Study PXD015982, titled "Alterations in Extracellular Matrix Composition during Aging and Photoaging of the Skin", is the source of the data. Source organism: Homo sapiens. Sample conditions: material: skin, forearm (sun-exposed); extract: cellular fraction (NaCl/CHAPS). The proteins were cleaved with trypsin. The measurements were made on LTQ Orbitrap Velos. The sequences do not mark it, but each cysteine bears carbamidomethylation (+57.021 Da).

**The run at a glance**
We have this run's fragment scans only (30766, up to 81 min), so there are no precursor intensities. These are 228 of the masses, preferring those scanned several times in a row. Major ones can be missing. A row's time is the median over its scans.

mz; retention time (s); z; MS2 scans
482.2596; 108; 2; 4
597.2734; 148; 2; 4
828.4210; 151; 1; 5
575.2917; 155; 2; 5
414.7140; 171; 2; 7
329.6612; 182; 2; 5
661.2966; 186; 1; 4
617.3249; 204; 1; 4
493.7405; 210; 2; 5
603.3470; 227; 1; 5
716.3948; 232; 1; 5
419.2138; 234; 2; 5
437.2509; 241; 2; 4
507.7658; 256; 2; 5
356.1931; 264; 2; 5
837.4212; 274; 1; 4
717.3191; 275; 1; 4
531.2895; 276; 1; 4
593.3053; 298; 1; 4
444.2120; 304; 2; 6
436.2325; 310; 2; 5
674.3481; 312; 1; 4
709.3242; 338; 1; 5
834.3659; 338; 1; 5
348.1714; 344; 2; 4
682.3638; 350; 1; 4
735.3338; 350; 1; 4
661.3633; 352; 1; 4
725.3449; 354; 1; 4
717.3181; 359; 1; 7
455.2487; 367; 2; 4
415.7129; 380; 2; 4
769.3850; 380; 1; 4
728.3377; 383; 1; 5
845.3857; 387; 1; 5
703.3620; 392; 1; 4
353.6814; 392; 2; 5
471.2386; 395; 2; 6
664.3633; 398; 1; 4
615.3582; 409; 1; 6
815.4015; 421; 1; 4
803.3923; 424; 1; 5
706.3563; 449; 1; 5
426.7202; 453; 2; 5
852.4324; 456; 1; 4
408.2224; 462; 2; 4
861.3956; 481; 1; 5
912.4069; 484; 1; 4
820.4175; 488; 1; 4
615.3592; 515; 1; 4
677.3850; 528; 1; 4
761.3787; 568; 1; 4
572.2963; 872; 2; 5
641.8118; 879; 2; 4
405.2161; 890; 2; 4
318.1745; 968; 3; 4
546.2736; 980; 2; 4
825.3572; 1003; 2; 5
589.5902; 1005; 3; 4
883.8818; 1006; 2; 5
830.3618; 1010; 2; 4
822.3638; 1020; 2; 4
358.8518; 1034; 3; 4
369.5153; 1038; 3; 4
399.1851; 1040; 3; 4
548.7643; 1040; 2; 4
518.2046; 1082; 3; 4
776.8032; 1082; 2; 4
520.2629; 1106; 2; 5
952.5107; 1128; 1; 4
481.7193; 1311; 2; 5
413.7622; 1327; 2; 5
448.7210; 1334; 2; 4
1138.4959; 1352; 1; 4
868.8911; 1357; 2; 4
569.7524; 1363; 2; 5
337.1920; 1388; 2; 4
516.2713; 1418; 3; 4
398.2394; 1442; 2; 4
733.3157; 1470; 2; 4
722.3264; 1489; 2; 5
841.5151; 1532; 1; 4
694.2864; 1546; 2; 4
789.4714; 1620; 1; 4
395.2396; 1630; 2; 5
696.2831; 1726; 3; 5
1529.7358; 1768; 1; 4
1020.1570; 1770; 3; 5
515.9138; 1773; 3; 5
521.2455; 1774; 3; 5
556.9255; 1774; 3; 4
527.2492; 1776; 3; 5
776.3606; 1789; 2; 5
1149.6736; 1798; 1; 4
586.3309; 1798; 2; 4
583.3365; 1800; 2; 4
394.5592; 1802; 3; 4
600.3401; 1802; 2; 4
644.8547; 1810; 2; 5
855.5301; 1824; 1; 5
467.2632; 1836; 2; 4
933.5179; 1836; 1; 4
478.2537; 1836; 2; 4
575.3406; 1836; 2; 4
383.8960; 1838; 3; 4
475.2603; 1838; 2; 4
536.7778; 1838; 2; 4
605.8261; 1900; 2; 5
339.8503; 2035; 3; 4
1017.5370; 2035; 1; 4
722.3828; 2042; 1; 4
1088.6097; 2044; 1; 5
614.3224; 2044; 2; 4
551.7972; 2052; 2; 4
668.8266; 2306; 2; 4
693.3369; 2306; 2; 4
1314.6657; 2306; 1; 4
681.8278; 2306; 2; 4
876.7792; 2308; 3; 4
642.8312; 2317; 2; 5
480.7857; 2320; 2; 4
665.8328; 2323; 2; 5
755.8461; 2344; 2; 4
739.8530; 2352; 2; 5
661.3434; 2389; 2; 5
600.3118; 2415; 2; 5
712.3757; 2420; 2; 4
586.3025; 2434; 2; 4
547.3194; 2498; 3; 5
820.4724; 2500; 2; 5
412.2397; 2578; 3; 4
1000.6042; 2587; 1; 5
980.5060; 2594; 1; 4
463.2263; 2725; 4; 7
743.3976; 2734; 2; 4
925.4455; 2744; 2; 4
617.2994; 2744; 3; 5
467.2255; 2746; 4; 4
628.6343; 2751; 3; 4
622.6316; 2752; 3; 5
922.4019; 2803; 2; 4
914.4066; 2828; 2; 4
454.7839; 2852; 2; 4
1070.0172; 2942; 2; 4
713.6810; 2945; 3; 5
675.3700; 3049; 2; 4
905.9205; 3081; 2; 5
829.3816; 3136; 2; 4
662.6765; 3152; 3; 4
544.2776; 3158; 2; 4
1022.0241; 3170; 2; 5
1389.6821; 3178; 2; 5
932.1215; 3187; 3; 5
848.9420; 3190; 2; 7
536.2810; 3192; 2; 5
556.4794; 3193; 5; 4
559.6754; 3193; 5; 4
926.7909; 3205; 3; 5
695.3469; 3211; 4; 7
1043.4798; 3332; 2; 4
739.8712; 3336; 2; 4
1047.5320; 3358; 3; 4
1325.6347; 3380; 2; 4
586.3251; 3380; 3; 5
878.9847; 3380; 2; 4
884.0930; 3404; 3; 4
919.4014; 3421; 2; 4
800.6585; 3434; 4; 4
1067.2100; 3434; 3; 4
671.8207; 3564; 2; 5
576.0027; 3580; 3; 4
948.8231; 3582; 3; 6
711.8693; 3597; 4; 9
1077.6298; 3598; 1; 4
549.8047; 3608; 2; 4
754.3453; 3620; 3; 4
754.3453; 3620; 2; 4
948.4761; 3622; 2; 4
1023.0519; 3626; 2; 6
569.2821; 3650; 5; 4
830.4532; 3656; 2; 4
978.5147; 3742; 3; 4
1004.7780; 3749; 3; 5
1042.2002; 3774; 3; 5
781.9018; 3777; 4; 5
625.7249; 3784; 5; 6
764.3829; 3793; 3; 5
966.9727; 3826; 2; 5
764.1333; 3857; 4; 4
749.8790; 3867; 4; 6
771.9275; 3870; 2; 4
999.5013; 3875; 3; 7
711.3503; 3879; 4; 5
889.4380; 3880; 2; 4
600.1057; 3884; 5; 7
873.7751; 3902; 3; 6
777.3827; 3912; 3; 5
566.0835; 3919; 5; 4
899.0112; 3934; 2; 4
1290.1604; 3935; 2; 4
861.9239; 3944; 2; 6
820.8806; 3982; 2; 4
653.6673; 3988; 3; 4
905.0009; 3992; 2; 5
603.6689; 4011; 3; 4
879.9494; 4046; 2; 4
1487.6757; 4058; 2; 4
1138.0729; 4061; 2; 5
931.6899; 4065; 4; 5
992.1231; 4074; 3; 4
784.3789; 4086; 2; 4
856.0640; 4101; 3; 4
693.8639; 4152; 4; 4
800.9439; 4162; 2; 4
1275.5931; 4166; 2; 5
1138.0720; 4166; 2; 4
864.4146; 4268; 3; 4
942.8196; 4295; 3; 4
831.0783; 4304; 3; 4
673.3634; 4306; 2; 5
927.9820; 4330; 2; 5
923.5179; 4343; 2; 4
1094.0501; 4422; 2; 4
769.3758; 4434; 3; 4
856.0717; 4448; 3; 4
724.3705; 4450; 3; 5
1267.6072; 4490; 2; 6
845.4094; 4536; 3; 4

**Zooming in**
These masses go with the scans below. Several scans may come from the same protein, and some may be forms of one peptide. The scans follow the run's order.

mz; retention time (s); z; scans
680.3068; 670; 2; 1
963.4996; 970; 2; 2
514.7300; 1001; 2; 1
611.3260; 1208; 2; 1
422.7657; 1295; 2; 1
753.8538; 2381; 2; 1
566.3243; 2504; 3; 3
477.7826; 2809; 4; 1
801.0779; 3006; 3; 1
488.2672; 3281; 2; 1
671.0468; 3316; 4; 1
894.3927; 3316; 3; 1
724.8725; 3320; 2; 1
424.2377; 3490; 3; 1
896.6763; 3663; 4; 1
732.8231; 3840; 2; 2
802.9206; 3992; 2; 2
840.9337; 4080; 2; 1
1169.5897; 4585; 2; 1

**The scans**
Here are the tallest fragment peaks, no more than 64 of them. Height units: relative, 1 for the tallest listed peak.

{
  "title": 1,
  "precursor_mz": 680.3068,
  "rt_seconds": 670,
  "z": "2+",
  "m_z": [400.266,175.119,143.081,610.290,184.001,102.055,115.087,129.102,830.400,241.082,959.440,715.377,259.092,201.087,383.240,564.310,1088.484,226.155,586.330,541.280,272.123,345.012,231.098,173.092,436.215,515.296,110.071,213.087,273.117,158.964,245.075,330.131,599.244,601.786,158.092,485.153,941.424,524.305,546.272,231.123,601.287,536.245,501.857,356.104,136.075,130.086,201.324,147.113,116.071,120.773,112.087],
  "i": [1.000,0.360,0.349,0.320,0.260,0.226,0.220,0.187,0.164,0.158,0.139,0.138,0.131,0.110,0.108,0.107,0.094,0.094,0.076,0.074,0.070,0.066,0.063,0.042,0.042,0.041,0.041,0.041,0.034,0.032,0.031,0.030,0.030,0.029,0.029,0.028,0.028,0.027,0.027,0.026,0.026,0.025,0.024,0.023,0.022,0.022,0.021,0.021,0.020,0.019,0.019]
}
Possible sequences:
1. AAEEEDEADPKR	confident, 99%
Annotation: 102.06 (imm E); 112.09 (imm R-NH3); 115.09 (a2); 143.08 (b2); 158.09 (y1-NH3); 173.09 (int(AE-CO)); 175.12 (y1); 201.09 (int(AE)); 213.09 (int(DP)); 226.16 (int(PK)); 231.10 (int(EE-CO)); 241.08 (int(EE-H2O)); 245.08 (int(ED)); 259.09 (int(EE)); 272.12 (b3); 330.13 (int(AEE)); 383.24 (y3-NH3); 400.27 (y3); 515.30 (y4); 586.33 (y5); 715.38 (y6); 830.40 (y7); 941.42 (y8-H2O); 959.44 (y8); 1088.48 (y9)

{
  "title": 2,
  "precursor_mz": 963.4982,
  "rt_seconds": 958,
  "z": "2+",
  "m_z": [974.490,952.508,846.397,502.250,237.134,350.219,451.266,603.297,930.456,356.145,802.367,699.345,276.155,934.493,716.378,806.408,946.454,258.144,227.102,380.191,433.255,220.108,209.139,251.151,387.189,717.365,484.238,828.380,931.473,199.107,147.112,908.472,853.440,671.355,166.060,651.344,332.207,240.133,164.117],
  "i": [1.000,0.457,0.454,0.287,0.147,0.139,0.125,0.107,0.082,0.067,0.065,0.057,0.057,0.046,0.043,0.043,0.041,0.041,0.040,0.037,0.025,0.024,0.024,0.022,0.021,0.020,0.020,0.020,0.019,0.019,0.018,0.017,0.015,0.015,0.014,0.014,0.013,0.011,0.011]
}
Possible sequences:
1. ITM[Oxidation]QNLNDRLASYLEK at M+1	doubtful, 30%
Annotation: 147.11 (y1); 258.14 (y2-H2O); 276.16 (y2); 699.35 (b6-H2O); 717.37 (b6)

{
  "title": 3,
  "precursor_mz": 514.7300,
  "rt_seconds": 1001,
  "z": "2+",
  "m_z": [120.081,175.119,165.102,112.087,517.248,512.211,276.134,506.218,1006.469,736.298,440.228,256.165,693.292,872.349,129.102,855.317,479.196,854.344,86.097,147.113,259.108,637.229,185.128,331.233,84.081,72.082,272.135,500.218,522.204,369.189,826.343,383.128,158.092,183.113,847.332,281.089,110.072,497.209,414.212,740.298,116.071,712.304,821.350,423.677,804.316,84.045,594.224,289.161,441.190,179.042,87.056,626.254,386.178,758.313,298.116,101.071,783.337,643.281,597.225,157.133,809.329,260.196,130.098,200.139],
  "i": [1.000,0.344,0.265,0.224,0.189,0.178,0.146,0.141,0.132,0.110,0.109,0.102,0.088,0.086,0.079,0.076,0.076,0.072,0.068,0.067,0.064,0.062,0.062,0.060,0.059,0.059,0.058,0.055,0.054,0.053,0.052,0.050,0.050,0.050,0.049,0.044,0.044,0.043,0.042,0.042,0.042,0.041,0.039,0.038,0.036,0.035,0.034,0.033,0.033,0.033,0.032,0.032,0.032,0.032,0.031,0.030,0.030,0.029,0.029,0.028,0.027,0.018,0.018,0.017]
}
Possible sequences:
1. FQVDNNNR with a sodium ion in place of a proton (+21.982 Da) (unlocalised)	fairly confident, 90%
Annotation: 72.08 (imm V); 84.05 (imm Q-NH3); 87.06 (imm N); 101.07 (imm Q); 112.09 (imm R-NH3); 120.08 (imm F); 158.09 (y1-NH3); 175.12 (y1); 259.11 (b2-NH3); 272.14 (y2-NH3); 276.13 (b2); 289.16 (y2); 386.18 (y3-NH3); 500.22 (y4-NH3); 506.22 (p-NH3 2+); 512.21 (b4); 517.25 (y4); 626.25 (b5); 637.23 (y5-NH3); 712.30 (a6); 736.30 (y6-NH3); 740.30 (b6); 826.34 (a7); 854.34 (b7)

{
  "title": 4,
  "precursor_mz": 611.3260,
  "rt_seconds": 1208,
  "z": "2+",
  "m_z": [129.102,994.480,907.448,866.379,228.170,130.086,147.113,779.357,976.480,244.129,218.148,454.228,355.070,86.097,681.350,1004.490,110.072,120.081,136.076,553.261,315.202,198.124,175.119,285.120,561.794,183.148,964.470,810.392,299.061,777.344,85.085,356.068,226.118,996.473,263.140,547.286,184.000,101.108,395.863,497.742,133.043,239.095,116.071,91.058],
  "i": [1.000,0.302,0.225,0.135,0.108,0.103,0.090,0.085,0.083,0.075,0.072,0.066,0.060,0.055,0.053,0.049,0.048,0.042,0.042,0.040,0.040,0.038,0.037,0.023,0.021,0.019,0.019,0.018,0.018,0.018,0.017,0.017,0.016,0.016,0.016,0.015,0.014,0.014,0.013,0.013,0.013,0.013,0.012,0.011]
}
Possible sequences:
1. VKSPELQAEAK + a sodium ion in place of a proton (+21.982 Da) (site open)	fairly confident, 90%
Annotation: 86.10 (imm L/I); 101.11 (imm K); 129.10 (y1-H2O); 130.09 (y1-NH3); 147.11 (y1); 218.15 (y2); 228.17 (b2); 315.20 (b3); 454.23 (y8 2+); 497.74 (y9 2+); 561.79 (y10 2+); 681.35 (y6); 810.39 (y7); 907.45 (y8); 976.48 (y9-H2O); 994.48 (y9); 1004.49 (b9)

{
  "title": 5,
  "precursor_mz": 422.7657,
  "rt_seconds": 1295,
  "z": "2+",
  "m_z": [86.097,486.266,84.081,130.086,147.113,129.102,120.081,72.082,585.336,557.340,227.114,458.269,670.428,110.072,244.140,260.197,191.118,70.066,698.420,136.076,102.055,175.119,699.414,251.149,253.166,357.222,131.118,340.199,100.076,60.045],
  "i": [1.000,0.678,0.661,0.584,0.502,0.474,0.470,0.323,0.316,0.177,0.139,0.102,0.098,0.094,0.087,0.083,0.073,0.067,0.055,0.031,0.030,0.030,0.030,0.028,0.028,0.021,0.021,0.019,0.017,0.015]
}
Possible sequences:
1. SRIEVLK	leaning, 80%
Annotation: 60.05 (a1); 72.08 (imm V); 84.08 (imm K-NH3); 86.10 (imm L/I); 102.06 (imm E); 129.10 (y1-H2O); 130.09 (y1-NH3); 147.11 (y1); 227.11 (b2-NH3); 244.14 (b2); 260.20 (y2); 340.20 (b3-NH3); 357.22 (b3); 458.27 (a4); 486.27 (b4); 557.34 (a5); 585.34 (b5); 670.43 (a6); 698.42 (b6)

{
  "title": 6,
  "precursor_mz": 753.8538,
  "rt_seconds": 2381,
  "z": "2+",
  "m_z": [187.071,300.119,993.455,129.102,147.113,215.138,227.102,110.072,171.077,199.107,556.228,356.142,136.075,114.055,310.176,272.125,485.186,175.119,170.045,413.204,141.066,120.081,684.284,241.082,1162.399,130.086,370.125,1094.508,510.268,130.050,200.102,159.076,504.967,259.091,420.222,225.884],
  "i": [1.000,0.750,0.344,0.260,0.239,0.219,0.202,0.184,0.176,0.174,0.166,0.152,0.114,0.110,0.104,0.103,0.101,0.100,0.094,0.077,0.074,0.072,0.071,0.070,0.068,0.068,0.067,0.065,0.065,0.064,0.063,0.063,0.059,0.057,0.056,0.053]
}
Possible sequences:
1. [Acetyl]-AGELTPEEEAQYK	confident, 99%
Annotation: 114.06 (b1); 129.10 (y1-H2O); 130.09 (y1-NH3); 136.08 (imm Y); 147.11 (y1); 171.08 (b2); 272.13 (a3); 300.12 (b3); 310.18 (y2); 413.20 (b4); 420.22 (y3-H2O); 485.19 (int(PEEE)); 556.23 (int(PEEEA)); 684.28 (int(PEEEAQ)); 993.46 (y8); 1094.51 (y9)

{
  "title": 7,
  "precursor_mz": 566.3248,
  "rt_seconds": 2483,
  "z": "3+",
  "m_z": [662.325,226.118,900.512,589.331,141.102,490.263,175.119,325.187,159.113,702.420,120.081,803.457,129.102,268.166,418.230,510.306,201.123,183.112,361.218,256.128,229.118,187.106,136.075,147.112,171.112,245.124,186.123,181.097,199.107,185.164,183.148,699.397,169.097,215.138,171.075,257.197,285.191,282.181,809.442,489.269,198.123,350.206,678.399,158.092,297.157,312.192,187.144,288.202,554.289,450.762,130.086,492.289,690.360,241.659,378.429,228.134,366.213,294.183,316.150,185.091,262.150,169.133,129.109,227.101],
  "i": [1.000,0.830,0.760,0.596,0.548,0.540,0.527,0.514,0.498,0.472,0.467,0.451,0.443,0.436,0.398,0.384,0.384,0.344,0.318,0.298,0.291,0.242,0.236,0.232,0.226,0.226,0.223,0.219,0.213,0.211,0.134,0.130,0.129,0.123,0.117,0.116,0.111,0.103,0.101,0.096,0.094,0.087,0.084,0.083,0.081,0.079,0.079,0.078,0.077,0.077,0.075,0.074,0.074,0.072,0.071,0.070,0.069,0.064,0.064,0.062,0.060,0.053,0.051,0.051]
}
Possible sequences: no confident match

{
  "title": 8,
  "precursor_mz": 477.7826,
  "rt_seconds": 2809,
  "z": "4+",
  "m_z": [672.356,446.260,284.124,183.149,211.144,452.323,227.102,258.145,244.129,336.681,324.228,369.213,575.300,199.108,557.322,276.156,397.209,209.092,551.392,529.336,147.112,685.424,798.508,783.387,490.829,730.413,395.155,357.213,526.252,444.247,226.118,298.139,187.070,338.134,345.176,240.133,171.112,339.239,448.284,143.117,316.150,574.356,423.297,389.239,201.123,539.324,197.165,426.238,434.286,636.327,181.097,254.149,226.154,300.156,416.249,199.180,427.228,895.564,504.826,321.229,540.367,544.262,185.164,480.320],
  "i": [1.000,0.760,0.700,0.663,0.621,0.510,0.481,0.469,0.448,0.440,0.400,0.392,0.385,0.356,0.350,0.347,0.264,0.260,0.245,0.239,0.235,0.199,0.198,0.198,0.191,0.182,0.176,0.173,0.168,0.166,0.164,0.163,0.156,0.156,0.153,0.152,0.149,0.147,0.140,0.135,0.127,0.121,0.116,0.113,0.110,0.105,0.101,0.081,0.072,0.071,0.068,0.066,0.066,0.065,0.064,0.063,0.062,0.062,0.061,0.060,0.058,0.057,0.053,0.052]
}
Possible sequences:
1. KDTVIKPLLVEPEGLEK	confident, 99%
Annotation: 143.12 (int(GL-CO)); 147.11 (y1); 171.11 (int(GL)); 183.15 (int(PL-CO)); 187.07 (int(EG)); 201.12 (int(TV)); 211.14 (int(PL)); 226.12 (b2-H2O); 226.15 (int(KP)); 227.10 (b2-NH3); 244.13 (b2); 258.15 (y2-H2O); 276.16 (y2); 284.12 (int(PEG)); 298.14 (int(DTV-H2O)); 300.16 (int(EGL)); 316.15 (int(DTV)); 324.23 (int(PLL)); 336.68 (y6 2+); 339.24 (int(IKP)); 345.18 (b3); 389.24 (y3); 397.21 (int(PEGL)); 416.25 (a4); 423.30 (int(PLLV)); 426.24 (b4-H2O); 444.25 (b4); 446.26 (y4); 448.28 (b8 2+); 452.32 (int(IKPL)); 504.83 (b9 2+); 526.25 (int(PEGLE)); 575.30 (y5); 672.36 (y6); 685.42 (b6); 783.39 (y7-H2O); 895.56 (b8)

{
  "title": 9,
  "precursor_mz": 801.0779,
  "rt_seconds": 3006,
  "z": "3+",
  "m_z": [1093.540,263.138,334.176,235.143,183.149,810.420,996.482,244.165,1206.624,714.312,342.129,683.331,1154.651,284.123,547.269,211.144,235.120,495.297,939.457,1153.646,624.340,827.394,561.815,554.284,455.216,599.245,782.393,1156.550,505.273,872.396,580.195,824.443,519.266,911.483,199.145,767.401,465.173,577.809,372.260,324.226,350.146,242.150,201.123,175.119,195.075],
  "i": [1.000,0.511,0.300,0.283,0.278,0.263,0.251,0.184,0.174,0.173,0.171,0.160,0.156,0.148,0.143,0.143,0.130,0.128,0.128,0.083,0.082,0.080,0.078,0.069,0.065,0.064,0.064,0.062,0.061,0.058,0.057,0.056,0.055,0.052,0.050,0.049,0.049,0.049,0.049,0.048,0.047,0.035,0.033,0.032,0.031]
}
Possible sequences: unidentified

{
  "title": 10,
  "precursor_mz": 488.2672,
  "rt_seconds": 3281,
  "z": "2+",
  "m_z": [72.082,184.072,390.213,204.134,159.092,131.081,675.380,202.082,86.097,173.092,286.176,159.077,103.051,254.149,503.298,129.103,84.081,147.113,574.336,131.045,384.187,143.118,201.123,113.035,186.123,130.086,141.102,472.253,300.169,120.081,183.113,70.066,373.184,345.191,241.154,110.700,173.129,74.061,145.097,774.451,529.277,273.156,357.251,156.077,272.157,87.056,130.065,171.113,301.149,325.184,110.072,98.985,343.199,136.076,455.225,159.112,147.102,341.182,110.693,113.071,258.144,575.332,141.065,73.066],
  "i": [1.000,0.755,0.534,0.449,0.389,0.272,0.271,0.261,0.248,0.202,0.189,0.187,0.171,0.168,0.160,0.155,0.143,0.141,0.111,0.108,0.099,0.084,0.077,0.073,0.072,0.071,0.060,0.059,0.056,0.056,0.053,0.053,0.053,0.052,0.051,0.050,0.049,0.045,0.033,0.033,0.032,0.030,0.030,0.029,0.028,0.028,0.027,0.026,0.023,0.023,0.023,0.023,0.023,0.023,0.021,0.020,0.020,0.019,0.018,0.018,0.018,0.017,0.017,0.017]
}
Possible sequences:
1. NSVTLQWK	fairly confident, 90%
Annotation: 72.08 (imm V); 74.06 (imm T); 84.08 (imm K-NH3); 86.10 (imm L/I); 87.06 (a1); 129.10 (y1-H2O); 130.09 (y1-NH3); 147.11 (y1); 159.09 (imm W); 173.13 (int(VT-CO)); 183.11 (int(VT-H2O)); 184.07 (b2-H2O); 201.12 (int(VT)); 202.08 (b2); 273.16 (a3); 301.15 (b3); 325.18 (int(TLQ-H2O)); 343.20 (int(TLQ)); 384.19 (b4-H2O); 529.28 (int(TLQW)); 574.34 (y4); 675.38 (y5); 774.45 (y6)

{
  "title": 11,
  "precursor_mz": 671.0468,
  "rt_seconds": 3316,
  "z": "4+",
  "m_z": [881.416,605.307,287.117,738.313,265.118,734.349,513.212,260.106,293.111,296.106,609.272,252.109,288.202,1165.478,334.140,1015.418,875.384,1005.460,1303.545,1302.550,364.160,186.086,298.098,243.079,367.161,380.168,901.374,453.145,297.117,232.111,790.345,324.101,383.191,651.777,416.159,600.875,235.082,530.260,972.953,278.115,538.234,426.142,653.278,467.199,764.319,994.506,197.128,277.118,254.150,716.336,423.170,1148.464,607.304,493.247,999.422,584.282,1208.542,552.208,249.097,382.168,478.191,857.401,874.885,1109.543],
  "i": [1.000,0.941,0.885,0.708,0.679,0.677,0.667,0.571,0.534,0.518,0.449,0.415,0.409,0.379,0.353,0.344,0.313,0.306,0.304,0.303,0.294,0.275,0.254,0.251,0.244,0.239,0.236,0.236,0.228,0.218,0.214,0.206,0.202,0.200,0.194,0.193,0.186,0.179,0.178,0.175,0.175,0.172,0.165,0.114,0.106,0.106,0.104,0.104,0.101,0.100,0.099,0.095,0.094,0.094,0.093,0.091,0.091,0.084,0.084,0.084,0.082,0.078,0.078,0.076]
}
Possible sequences:
1. VCYEGQPVGEFIHCLQNHPEHM	confident, 99%
Annotation: 232.11 (a2); 254.15 (int(PVG)); 260.11 (b2); 287.12 (y2); 334.14 (int(GEF)); 364.16 (int(HPE)); 380.17 (int(QNH)); 383.19 (int(PVGE)); 416.16 (y3); 423.17 (b3); 453.15 (int(CYE)); 478.19 (int(YEGQ)); 513.21 (y4); 530.26 (int(PVGEF)); 552.21 (b4); 651.78 (y10 2+); 764.32 (y6); 874.89 (y14 2+); 972.95 (y16 2+); 1005.46 (y8); 1148.46 (y9-NH3); 1165.48 (y9); 1302.55 (y10); 1303.55 (y10 isotope)

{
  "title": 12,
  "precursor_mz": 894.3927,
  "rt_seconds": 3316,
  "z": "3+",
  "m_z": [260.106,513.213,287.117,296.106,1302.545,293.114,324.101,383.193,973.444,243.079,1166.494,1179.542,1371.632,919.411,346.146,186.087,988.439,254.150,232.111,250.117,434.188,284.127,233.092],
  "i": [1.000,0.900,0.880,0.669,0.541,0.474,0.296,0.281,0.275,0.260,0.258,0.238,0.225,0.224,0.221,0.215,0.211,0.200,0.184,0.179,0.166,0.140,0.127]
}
The same neutral mass as scan 11, at another charge and at about the same time. The peaks in common include that scan's b2, y2, y4 and y10.
Possible sequences:
1. VCYEGQPVGEFIHCLQNHPEHM	tentative, 60%
Annotation: 186.09 (int(GQ)); 232.11 (a2); 254.15 (int(PVG)); 260.11 (b2); 287.12 (y2); 293.11 (int(YE)); 296.11 (int(CY-CO)); 324.10 (int(CY)); 383.19 (int(PVGE)); 513.21 (y4); 988.44 (y8-NH3); 1302.55 (y10)

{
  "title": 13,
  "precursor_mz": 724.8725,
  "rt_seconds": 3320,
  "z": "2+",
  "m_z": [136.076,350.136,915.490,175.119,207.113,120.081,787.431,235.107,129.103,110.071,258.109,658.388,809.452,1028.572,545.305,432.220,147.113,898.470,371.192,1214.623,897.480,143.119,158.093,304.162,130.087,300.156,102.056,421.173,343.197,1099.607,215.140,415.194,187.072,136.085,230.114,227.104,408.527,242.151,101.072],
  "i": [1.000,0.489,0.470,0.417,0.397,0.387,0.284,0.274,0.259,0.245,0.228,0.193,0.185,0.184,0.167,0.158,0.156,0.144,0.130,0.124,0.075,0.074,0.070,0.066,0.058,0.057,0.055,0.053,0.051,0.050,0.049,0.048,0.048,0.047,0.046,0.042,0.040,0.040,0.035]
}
Possible sequences:
1. YADALQEIIQER	confident, 99%
Annotation: 101.07 (imm Q); 102.06 (imm E); 136.08 (imm Y); 158.09 (y1-NH3); 175.12 (y1); 187.07 (int(AD)); 207.11 (a2); 230.11 (int(QE-CO)); 235.11 (b2); 242.15 (int(LQ)); 258.11 (int(QE)); 300.16 (int(DAL)); 304.16 (y2); 350.14 (b3); 371.19 (int(LQE)); 415.19 (y3-NH3); 421.17 (b4); 432.22 (y3); 545.31 (y4); 658.39 (y5); 787.43 (y6); 897.48 (y7-H2O); 898.47 (y7-NH3); 915.49 (y7); 1028.57 (y8); 1099.61 (y9)

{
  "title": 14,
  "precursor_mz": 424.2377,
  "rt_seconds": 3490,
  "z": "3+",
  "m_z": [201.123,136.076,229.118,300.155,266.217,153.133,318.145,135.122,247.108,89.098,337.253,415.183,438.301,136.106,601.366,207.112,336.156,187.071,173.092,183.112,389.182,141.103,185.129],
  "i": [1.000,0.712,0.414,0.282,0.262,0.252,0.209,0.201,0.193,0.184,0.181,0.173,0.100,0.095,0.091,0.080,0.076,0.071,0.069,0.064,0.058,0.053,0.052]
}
Possible sequences:
1. DLADLAAYTALK[Label:13C(6)]	confident, 99%
Annotation: 135.12 (y1-H2O); 136.08 (imm Y); 136.11 (y1-NH3); 153.13 (y1); 173.09 (int(TA)); 185.13 (int(LA)); 187.07 (int(AD)); 201.12 (a2); 229.12 (b2); 266.22 (y2); 300.16 (b3); 318.15 (int(AYT-H2O)); 336.16 (int(AYT)); 337.25 (y3); 415.18 (b4); 438.30 (y4); 601.37 (y5)

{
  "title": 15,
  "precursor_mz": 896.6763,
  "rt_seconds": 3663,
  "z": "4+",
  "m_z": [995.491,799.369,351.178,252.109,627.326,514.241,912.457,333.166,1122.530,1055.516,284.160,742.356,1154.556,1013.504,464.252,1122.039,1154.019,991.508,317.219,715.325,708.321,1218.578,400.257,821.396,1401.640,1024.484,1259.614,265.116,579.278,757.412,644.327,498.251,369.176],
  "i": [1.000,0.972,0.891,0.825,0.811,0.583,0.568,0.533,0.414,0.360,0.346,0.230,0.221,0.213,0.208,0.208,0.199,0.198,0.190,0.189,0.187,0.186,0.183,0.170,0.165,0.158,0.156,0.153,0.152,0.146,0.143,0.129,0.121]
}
Possible sequences:
1. HNVYIN[Deamidated]GITYTPVSSTNEKDMYSFLEDM[Oxidation]GLK	fairly confident, 90%
Annotation: 252.11 (b2); 265.12 (int(TY)); 284.16 (int(PVS)); 317.22 (y3); 333.17 (b3-H2O); 351.18 (b3); 400.26 (y4-CH4SO); 464.25 (y4); 498.25 (b9-H2O 2+); 514.24 (b4); 579.28 (y5); 627.33 (b5); 644.33 (y6-CH4SO); 708.32 (y6); 742.36 (b6); 757.41 (y7-CH4SO); 799.37 (b7); 821.40 (y7); 912.46 (b8); 991.51 (y9-CH4SO); 995.49 (b9-H2O); 1013.50 (b9); 1055.52 (y9); 1154.02 (y20 2+); 1218.58 (y10); 1259.61 (b11-H2O)

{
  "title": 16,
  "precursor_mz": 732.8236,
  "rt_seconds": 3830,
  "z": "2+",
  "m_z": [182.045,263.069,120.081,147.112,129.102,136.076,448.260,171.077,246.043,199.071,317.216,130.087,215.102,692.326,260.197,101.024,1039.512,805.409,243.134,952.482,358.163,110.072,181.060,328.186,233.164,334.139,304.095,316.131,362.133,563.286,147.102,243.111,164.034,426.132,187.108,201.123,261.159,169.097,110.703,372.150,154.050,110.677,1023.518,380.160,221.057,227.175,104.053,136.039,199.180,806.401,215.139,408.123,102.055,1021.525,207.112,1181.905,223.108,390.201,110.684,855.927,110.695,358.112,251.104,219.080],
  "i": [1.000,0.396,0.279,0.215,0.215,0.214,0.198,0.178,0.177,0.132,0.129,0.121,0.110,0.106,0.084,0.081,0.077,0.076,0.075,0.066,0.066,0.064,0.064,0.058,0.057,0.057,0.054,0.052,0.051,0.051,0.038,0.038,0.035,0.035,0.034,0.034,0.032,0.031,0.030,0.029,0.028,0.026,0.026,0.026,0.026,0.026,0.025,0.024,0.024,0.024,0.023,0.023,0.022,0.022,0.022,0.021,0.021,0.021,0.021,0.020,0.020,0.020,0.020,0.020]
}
Possible sequences:
1. DM[Oxidation]YSFLEDMGLK	confident, 99%
Annotation: 102.06 (imm E); 104.05 (imm M); 120.08 (imm F); 129.10 (y1-H2O); 130.09 (y1-NH3); 136.08 (imm Y); 147.11 (y1); 199.07 (b2-CH4SO); 260.20 (y2); 263.07 (b2); 304.10 (int(DMG)); 317.22 (y3); 358.16 (int(LED)); 362.13 (b3-CH4SO); 390.20 (int(FLE)); 408.12 (b3-H2O); 426.13 (b3); 448.26 (y4); 563.29 (y5); 692.33 (y6); 805.41 (y7); 952.48 (y8); 1039.51 (y9)

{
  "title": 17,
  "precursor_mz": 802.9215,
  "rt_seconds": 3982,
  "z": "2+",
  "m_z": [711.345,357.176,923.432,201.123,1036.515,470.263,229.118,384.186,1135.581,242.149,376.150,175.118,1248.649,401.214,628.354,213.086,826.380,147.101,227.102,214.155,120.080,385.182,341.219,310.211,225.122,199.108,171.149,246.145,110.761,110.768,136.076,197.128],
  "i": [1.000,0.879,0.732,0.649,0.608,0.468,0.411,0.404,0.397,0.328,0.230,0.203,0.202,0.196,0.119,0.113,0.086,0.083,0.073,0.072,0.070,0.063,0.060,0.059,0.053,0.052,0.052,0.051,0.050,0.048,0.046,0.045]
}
Possible sequences:
1. DLQLVLPDYFPER	confident, 99%
Annotation: 120.08 (imm F); 136.08 (imm Y); 175.12 (y1); 199.11 (int(PE-CO)); 201.12 (a2); 213.09 (int(PD)); 214.16 (int(LQ-CO)); 227.10 (int(PE)); 229.12 (b2); 242.15 (int(LQ)); 310.21 (int(VLP)); 341.22 (int(QLV)); 357.18 (b3); 376.15 (int(PDY)); 384.19 (y3-NH3); 401.21 (y3); 470.26 (b4); 711.35 (y5); 826.38 (y6); 923.43 (y7); 1036.52 (y8); 1135.58 (y9); 1248.65 (y10)

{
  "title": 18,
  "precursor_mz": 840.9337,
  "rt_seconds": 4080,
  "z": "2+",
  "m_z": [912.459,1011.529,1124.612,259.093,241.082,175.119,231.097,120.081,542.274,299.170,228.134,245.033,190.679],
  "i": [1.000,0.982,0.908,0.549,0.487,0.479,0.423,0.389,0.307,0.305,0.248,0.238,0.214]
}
Possible sequences:
1. EEINALVQELGFYR	fairly confident, 90%
Annotation: 120.08 (imm F); 175.12 (y1); 228.13 (int(IN)); 231.10 (a2); 241.08 (b2-H2O); 259.09 (b2); 299.17 (int(INA)); 542.27 (y4); 912.46 (y7); 1011.53 (y8); 1124.61 (y9)

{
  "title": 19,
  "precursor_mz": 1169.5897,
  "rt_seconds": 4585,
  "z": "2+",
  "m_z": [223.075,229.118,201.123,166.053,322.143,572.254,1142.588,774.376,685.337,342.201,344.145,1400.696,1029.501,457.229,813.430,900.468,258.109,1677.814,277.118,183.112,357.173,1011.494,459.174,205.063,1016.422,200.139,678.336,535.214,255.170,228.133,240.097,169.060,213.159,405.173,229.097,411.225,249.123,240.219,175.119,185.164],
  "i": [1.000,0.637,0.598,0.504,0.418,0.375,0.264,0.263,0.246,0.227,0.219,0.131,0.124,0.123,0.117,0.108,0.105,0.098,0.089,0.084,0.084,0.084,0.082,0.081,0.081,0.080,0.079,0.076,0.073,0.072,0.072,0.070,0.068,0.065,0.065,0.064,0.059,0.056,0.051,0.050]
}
Possible sequences:
1. DLIDDLKSELSGNFEQVIVGM[Oxidation]	fairly confident, 90%
Annotation: 166.05 (y1); 185.16 (int(VI-CO)); 200.14 (int(QV-CO)); 201.12 (a2); 205.06 (y2-H2O); 213.16 (int(VI)); 223.08 (y2); 228.13 (int(QV)); 229.12 (b2); 240.10 (int(EQ-H2O)); 249.12 (int(FE-CO)); 258.11 (int(EQ)); 277.12 (int(FE)); 322.14 (y3); 342.20 (b3); 344.15 (int(IDD)); 357.17 (int(EQV)); 405.17 (int(FEQ)); 457.23 (b4); 572.25 (b5); 685.34 (b6); 774.38 (b14 2+); 813.43 (b7); 900.47 (b8); 1011.49 (b9-H2O); 1029.50 (b9); 1142.59 (b10); 1400.70 (b13)

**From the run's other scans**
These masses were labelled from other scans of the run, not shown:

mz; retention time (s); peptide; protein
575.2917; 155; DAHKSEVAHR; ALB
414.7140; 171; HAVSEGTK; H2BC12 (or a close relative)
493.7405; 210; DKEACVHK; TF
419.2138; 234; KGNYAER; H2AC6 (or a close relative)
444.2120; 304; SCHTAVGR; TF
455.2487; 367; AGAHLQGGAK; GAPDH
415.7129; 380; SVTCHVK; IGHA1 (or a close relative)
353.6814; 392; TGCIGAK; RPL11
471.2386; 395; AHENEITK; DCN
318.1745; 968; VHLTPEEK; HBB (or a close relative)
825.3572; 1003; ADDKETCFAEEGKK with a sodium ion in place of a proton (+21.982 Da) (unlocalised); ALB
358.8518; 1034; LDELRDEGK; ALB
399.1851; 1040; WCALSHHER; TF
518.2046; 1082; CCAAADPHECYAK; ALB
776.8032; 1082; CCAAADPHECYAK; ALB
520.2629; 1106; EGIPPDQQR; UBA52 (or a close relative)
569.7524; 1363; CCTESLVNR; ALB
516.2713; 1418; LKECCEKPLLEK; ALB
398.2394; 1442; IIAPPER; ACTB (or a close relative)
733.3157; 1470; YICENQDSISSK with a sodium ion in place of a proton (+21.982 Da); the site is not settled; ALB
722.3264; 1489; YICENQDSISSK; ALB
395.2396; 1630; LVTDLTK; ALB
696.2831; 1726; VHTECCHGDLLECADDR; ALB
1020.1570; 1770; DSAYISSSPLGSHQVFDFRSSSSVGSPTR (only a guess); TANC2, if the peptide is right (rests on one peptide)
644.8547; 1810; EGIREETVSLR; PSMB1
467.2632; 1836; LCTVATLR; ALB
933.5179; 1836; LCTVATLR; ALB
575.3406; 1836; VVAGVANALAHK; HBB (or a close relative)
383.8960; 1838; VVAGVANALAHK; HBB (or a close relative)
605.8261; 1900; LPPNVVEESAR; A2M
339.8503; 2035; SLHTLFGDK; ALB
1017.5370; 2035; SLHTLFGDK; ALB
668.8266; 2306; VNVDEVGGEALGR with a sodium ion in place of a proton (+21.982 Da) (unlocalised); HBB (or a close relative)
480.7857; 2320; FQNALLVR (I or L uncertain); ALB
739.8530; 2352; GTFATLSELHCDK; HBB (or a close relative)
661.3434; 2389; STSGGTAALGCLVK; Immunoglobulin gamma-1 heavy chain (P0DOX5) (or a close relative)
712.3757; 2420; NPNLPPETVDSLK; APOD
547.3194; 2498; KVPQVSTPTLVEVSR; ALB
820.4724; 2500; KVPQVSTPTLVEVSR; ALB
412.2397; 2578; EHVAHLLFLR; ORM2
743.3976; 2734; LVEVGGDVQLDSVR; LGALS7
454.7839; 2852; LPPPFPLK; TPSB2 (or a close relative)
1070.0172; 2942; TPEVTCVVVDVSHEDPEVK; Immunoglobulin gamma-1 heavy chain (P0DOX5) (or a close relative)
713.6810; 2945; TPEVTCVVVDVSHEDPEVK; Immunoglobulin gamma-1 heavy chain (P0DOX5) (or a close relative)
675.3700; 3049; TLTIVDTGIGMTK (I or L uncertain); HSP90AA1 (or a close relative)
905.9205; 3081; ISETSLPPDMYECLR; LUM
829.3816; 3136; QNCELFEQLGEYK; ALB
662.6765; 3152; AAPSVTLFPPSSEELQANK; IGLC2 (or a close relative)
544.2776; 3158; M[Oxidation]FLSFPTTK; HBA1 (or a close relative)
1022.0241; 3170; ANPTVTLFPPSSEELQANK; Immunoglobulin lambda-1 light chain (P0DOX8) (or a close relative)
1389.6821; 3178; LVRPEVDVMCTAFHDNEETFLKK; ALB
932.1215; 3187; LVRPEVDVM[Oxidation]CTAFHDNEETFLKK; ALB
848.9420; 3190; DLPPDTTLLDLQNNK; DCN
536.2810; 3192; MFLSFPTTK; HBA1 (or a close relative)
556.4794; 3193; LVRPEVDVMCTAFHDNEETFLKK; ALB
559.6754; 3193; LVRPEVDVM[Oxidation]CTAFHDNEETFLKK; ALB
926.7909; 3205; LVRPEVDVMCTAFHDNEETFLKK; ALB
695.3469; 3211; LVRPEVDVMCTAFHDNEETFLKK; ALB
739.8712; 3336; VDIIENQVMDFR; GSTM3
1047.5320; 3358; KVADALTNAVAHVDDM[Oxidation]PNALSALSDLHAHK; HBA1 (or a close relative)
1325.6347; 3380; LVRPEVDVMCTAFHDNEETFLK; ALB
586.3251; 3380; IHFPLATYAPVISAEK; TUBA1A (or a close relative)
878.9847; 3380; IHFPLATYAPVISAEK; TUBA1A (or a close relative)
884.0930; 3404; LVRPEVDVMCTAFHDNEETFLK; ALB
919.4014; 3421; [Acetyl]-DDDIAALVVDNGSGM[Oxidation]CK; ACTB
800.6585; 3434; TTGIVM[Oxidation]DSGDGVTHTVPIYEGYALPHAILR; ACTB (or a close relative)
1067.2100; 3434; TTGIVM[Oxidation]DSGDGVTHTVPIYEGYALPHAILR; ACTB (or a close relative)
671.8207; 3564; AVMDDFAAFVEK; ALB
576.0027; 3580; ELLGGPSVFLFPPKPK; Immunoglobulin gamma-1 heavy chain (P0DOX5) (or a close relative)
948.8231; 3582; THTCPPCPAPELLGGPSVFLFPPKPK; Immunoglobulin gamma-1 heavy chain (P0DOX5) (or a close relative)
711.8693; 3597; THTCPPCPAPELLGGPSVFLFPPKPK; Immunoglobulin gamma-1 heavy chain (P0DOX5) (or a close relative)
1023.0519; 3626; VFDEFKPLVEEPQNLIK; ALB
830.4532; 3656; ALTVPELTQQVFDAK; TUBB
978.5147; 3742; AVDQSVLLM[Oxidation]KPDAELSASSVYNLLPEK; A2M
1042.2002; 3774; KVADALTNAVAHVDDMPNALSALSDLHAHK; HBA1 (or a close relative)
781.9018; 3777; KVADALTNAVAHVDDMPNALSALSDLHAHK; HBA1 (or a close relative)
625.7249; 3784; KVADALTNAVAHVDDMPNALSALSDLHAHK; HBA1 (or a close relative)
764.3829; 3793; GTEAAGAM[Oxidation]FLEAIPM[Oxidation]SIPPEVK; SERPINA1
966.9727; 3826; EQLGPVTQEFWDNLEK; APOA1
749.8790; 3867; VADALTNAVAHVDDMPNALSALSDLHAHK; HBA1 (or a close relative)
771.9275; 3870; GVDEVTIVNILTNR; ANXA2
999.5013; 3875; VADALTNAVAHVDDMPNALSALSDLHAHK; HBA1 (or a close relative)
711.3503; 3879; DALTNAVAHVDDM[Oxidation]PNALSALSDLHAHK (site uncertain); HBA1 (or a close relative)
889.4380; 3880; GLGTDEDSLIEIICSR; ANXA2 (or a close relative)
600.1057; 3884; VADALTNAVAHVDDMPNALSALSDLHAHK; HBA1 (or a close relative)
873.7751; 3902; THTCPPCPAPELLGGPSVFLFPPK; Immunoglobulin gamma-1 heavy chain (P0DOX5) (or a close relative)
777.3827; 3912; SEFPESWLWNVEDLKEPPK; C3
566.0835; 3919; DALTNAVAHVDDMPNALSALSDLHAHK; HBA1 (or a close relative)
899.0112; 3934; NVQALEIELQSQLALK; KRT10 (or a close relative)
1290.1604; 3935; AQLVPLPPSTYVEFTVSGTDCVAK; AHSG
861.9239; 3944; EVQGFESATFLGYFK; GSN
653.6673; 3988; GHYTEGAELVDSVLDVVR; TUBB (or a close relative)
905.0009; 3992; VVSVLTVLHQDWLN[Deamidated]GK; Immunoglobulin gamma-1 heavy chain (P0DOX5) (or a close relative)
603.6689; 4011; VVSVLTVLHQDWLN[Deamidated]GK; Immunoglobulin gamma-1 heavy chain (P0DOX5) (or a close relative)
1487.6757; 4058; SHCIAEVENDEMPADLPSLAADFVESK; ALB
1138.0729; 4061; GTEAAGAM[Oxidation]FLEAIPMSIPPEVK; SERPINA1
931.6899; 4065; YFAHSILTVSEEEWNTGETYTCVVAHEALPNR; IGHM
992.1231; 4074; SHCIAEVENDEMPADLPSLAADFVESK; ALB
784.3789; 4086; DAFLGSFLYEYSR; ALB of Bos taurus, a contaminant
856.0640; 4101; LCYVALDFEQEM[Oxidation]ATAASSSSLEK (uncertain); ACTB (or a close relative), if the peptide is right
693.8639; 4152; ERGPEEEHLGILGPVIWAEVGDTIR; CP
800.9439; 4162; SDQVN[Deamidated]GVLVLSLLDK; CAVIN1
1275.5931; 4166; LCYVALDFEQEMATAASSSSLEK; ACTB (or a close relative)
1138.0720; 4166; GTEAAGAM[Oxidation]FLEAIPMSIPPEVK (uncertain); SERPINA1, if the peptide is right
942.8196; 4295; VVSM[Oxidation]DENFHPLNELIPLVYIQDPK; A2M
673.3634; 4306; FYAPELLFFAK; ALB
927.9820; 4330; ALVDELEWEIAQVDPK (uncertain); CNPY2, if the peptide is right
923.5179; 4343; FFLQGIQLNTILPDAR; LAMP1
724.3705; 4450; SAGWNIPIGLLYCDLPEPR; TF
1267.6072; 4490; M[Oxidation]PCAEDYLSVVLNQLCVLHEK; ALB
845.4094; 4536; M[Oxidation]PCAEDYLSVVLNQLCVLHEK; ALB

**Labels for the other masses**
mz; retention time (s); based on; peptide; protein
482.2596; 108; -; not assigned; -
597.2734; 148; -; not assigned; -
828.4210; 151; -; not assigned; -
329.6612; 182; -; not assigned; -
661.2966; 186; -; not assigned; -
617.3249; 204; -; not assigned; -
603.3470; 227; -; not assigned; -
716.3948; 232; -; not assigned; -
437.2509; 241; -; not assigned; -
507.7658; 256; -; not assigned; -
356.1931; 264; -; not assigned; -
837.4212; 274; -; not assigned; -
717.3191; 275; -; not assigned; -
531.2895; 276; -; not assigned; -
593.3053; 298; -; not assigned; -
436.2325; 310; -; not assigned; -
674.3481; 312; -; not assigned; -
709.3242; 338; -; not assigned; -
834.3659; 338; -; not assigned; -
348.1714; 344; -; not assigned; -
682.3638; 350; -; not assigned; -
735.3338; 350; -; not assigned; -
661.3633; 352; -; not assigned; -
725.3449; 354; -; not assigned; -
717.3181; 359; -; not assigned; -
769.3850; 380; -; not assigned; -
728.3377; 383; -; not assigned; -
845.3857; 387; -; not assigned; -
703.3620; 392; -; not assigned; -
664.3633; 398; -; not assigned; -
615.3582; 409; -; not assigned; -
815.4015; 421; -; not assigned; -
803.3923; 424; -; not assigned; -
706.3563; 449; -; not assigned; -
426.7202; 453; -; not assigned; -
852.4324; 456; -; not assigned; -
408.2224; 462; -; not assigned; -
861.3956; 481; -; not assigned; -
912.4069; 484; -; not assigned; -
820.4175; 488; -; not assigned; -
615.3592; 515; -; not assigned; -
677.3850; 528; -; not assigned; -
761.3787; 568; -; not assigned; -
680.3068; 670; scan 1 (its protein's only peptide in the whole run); AAEEEDEADPKR; PTMS (rests on one peptide)
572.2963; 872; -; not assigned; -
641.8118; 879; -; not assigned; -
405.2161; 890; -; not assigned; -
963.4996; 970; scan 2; ITM[Oxidation]QNLNDRLASYLEK at M+1 (only a guess); -
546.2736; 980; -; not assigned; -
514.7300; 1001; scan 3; FQVDNNNR with a sodium ion in place of a proton (+21.982 Da) (unlocalised); A2M
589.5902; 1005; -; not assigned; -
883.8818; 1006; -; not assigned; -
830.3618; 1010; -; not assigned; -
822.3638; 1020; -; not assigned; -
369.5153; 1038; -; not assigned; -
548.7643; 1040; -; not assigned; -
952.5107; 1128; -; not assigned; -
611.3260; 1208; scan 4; VKSPELQAEAK with a sodium ion in place of a proton (+21.982 Da); the site is not settled; APOA2
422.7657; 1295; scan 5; SRIEVLK (uncertain); FGA, if the peptide is right
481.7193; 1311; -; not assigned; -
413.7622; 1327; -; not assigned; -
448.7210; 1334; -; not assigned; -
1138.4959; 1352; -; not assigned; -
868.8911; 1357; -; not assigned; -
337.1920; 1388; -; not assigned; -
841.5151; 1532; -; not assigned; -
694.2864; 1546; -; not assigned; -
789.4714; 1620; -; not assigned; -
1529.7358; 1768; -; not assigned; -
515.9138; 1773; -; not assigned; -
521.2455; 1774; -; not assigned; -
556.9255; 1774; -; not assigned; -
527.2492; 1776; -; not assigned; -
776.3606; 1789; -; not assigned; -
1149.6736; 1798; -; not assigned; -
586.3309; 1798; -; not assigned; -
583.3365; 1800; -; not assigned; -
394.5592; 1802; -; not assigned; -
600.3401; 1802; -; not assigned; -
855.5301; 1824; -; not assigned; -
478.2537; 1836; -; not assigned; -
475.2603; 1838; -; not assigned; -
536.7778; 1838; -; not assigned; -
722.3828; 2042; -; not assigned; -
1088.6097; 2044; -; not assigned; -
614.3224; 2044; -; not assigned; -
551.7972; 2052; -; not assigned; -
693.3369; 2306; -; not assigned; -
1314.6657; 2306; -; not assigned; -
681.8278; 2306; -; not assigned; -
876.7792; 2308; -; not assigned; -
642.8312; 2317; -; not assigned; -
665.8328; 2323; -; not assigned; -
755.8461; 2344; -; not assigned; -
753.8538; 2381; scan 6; [Acetyl]-AGELTPEEEAQYK; CALML5
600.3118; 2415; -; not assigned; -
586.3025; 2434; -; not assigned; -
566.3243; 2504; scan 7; not assigned; -
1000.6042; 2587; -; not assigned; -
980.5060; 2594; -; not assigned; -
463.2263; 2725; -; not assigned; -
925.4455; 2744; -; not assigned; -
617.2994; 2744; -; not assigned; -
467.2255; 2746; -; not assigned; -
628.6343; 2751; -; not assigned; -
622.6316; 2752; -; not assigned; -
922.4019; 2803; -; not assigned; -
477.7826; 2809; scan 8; KDTVIKPLLVEPEGLEK; A2M
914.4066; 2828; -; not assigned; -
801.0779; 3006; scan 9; not assigned; -
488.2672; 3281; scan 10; NSVTLQWK; TTN
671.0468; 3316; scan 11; VCYEGQPVGEFIHCLQNHPEHM; GPD1
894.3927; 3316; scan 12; VCYEGQPVGEFIHCLQNHPEHM (uncertain); GPD1, if the peptide is right
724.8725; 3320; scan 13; YADALQEIIQER; SQOR
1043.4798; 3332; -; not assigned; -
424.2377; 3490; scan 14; DLADLAAYTALK[Label:13C(6)]; LAMA5
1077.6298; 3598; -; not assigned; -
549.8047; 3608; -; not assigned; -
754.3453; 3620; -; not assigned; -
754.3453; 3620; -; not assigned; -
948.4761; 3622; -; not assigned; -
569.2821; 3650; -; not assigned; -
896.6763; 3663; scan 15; HNVYIN[Deamidated]GITYTPVSSTNEKDMYSFLEDM[Oxidation]GLK; A2M
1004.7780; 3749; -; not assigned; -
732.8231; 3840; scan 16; DM[Oxidation]YSFLEDMGLK; A2M
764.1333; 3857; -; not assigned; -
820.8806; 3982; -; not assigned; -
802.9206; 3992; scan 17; DLQLVLPDYFPER; KCTD12
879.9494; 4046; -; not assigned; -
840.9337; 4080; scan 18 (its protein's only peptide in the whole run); EEINALVQELGFYR; SELENOM (rests on one peptide)
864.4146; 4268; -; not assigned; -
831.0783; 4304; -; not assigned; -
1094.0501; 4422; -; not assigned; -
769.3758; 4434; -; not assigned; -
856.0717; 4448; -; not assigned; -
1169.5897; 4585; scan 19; DLIDDLKSELSGNFEQVIVGM[Oxidation]; ANXA4

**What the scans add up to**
- Scans 3, 8, 15 and 16: 4 peptides of Alpha-2-macroglobulin (A2M, P01023). These scans cover residues 646-676, 896-912 and 1290-1297 of its 1474 residues.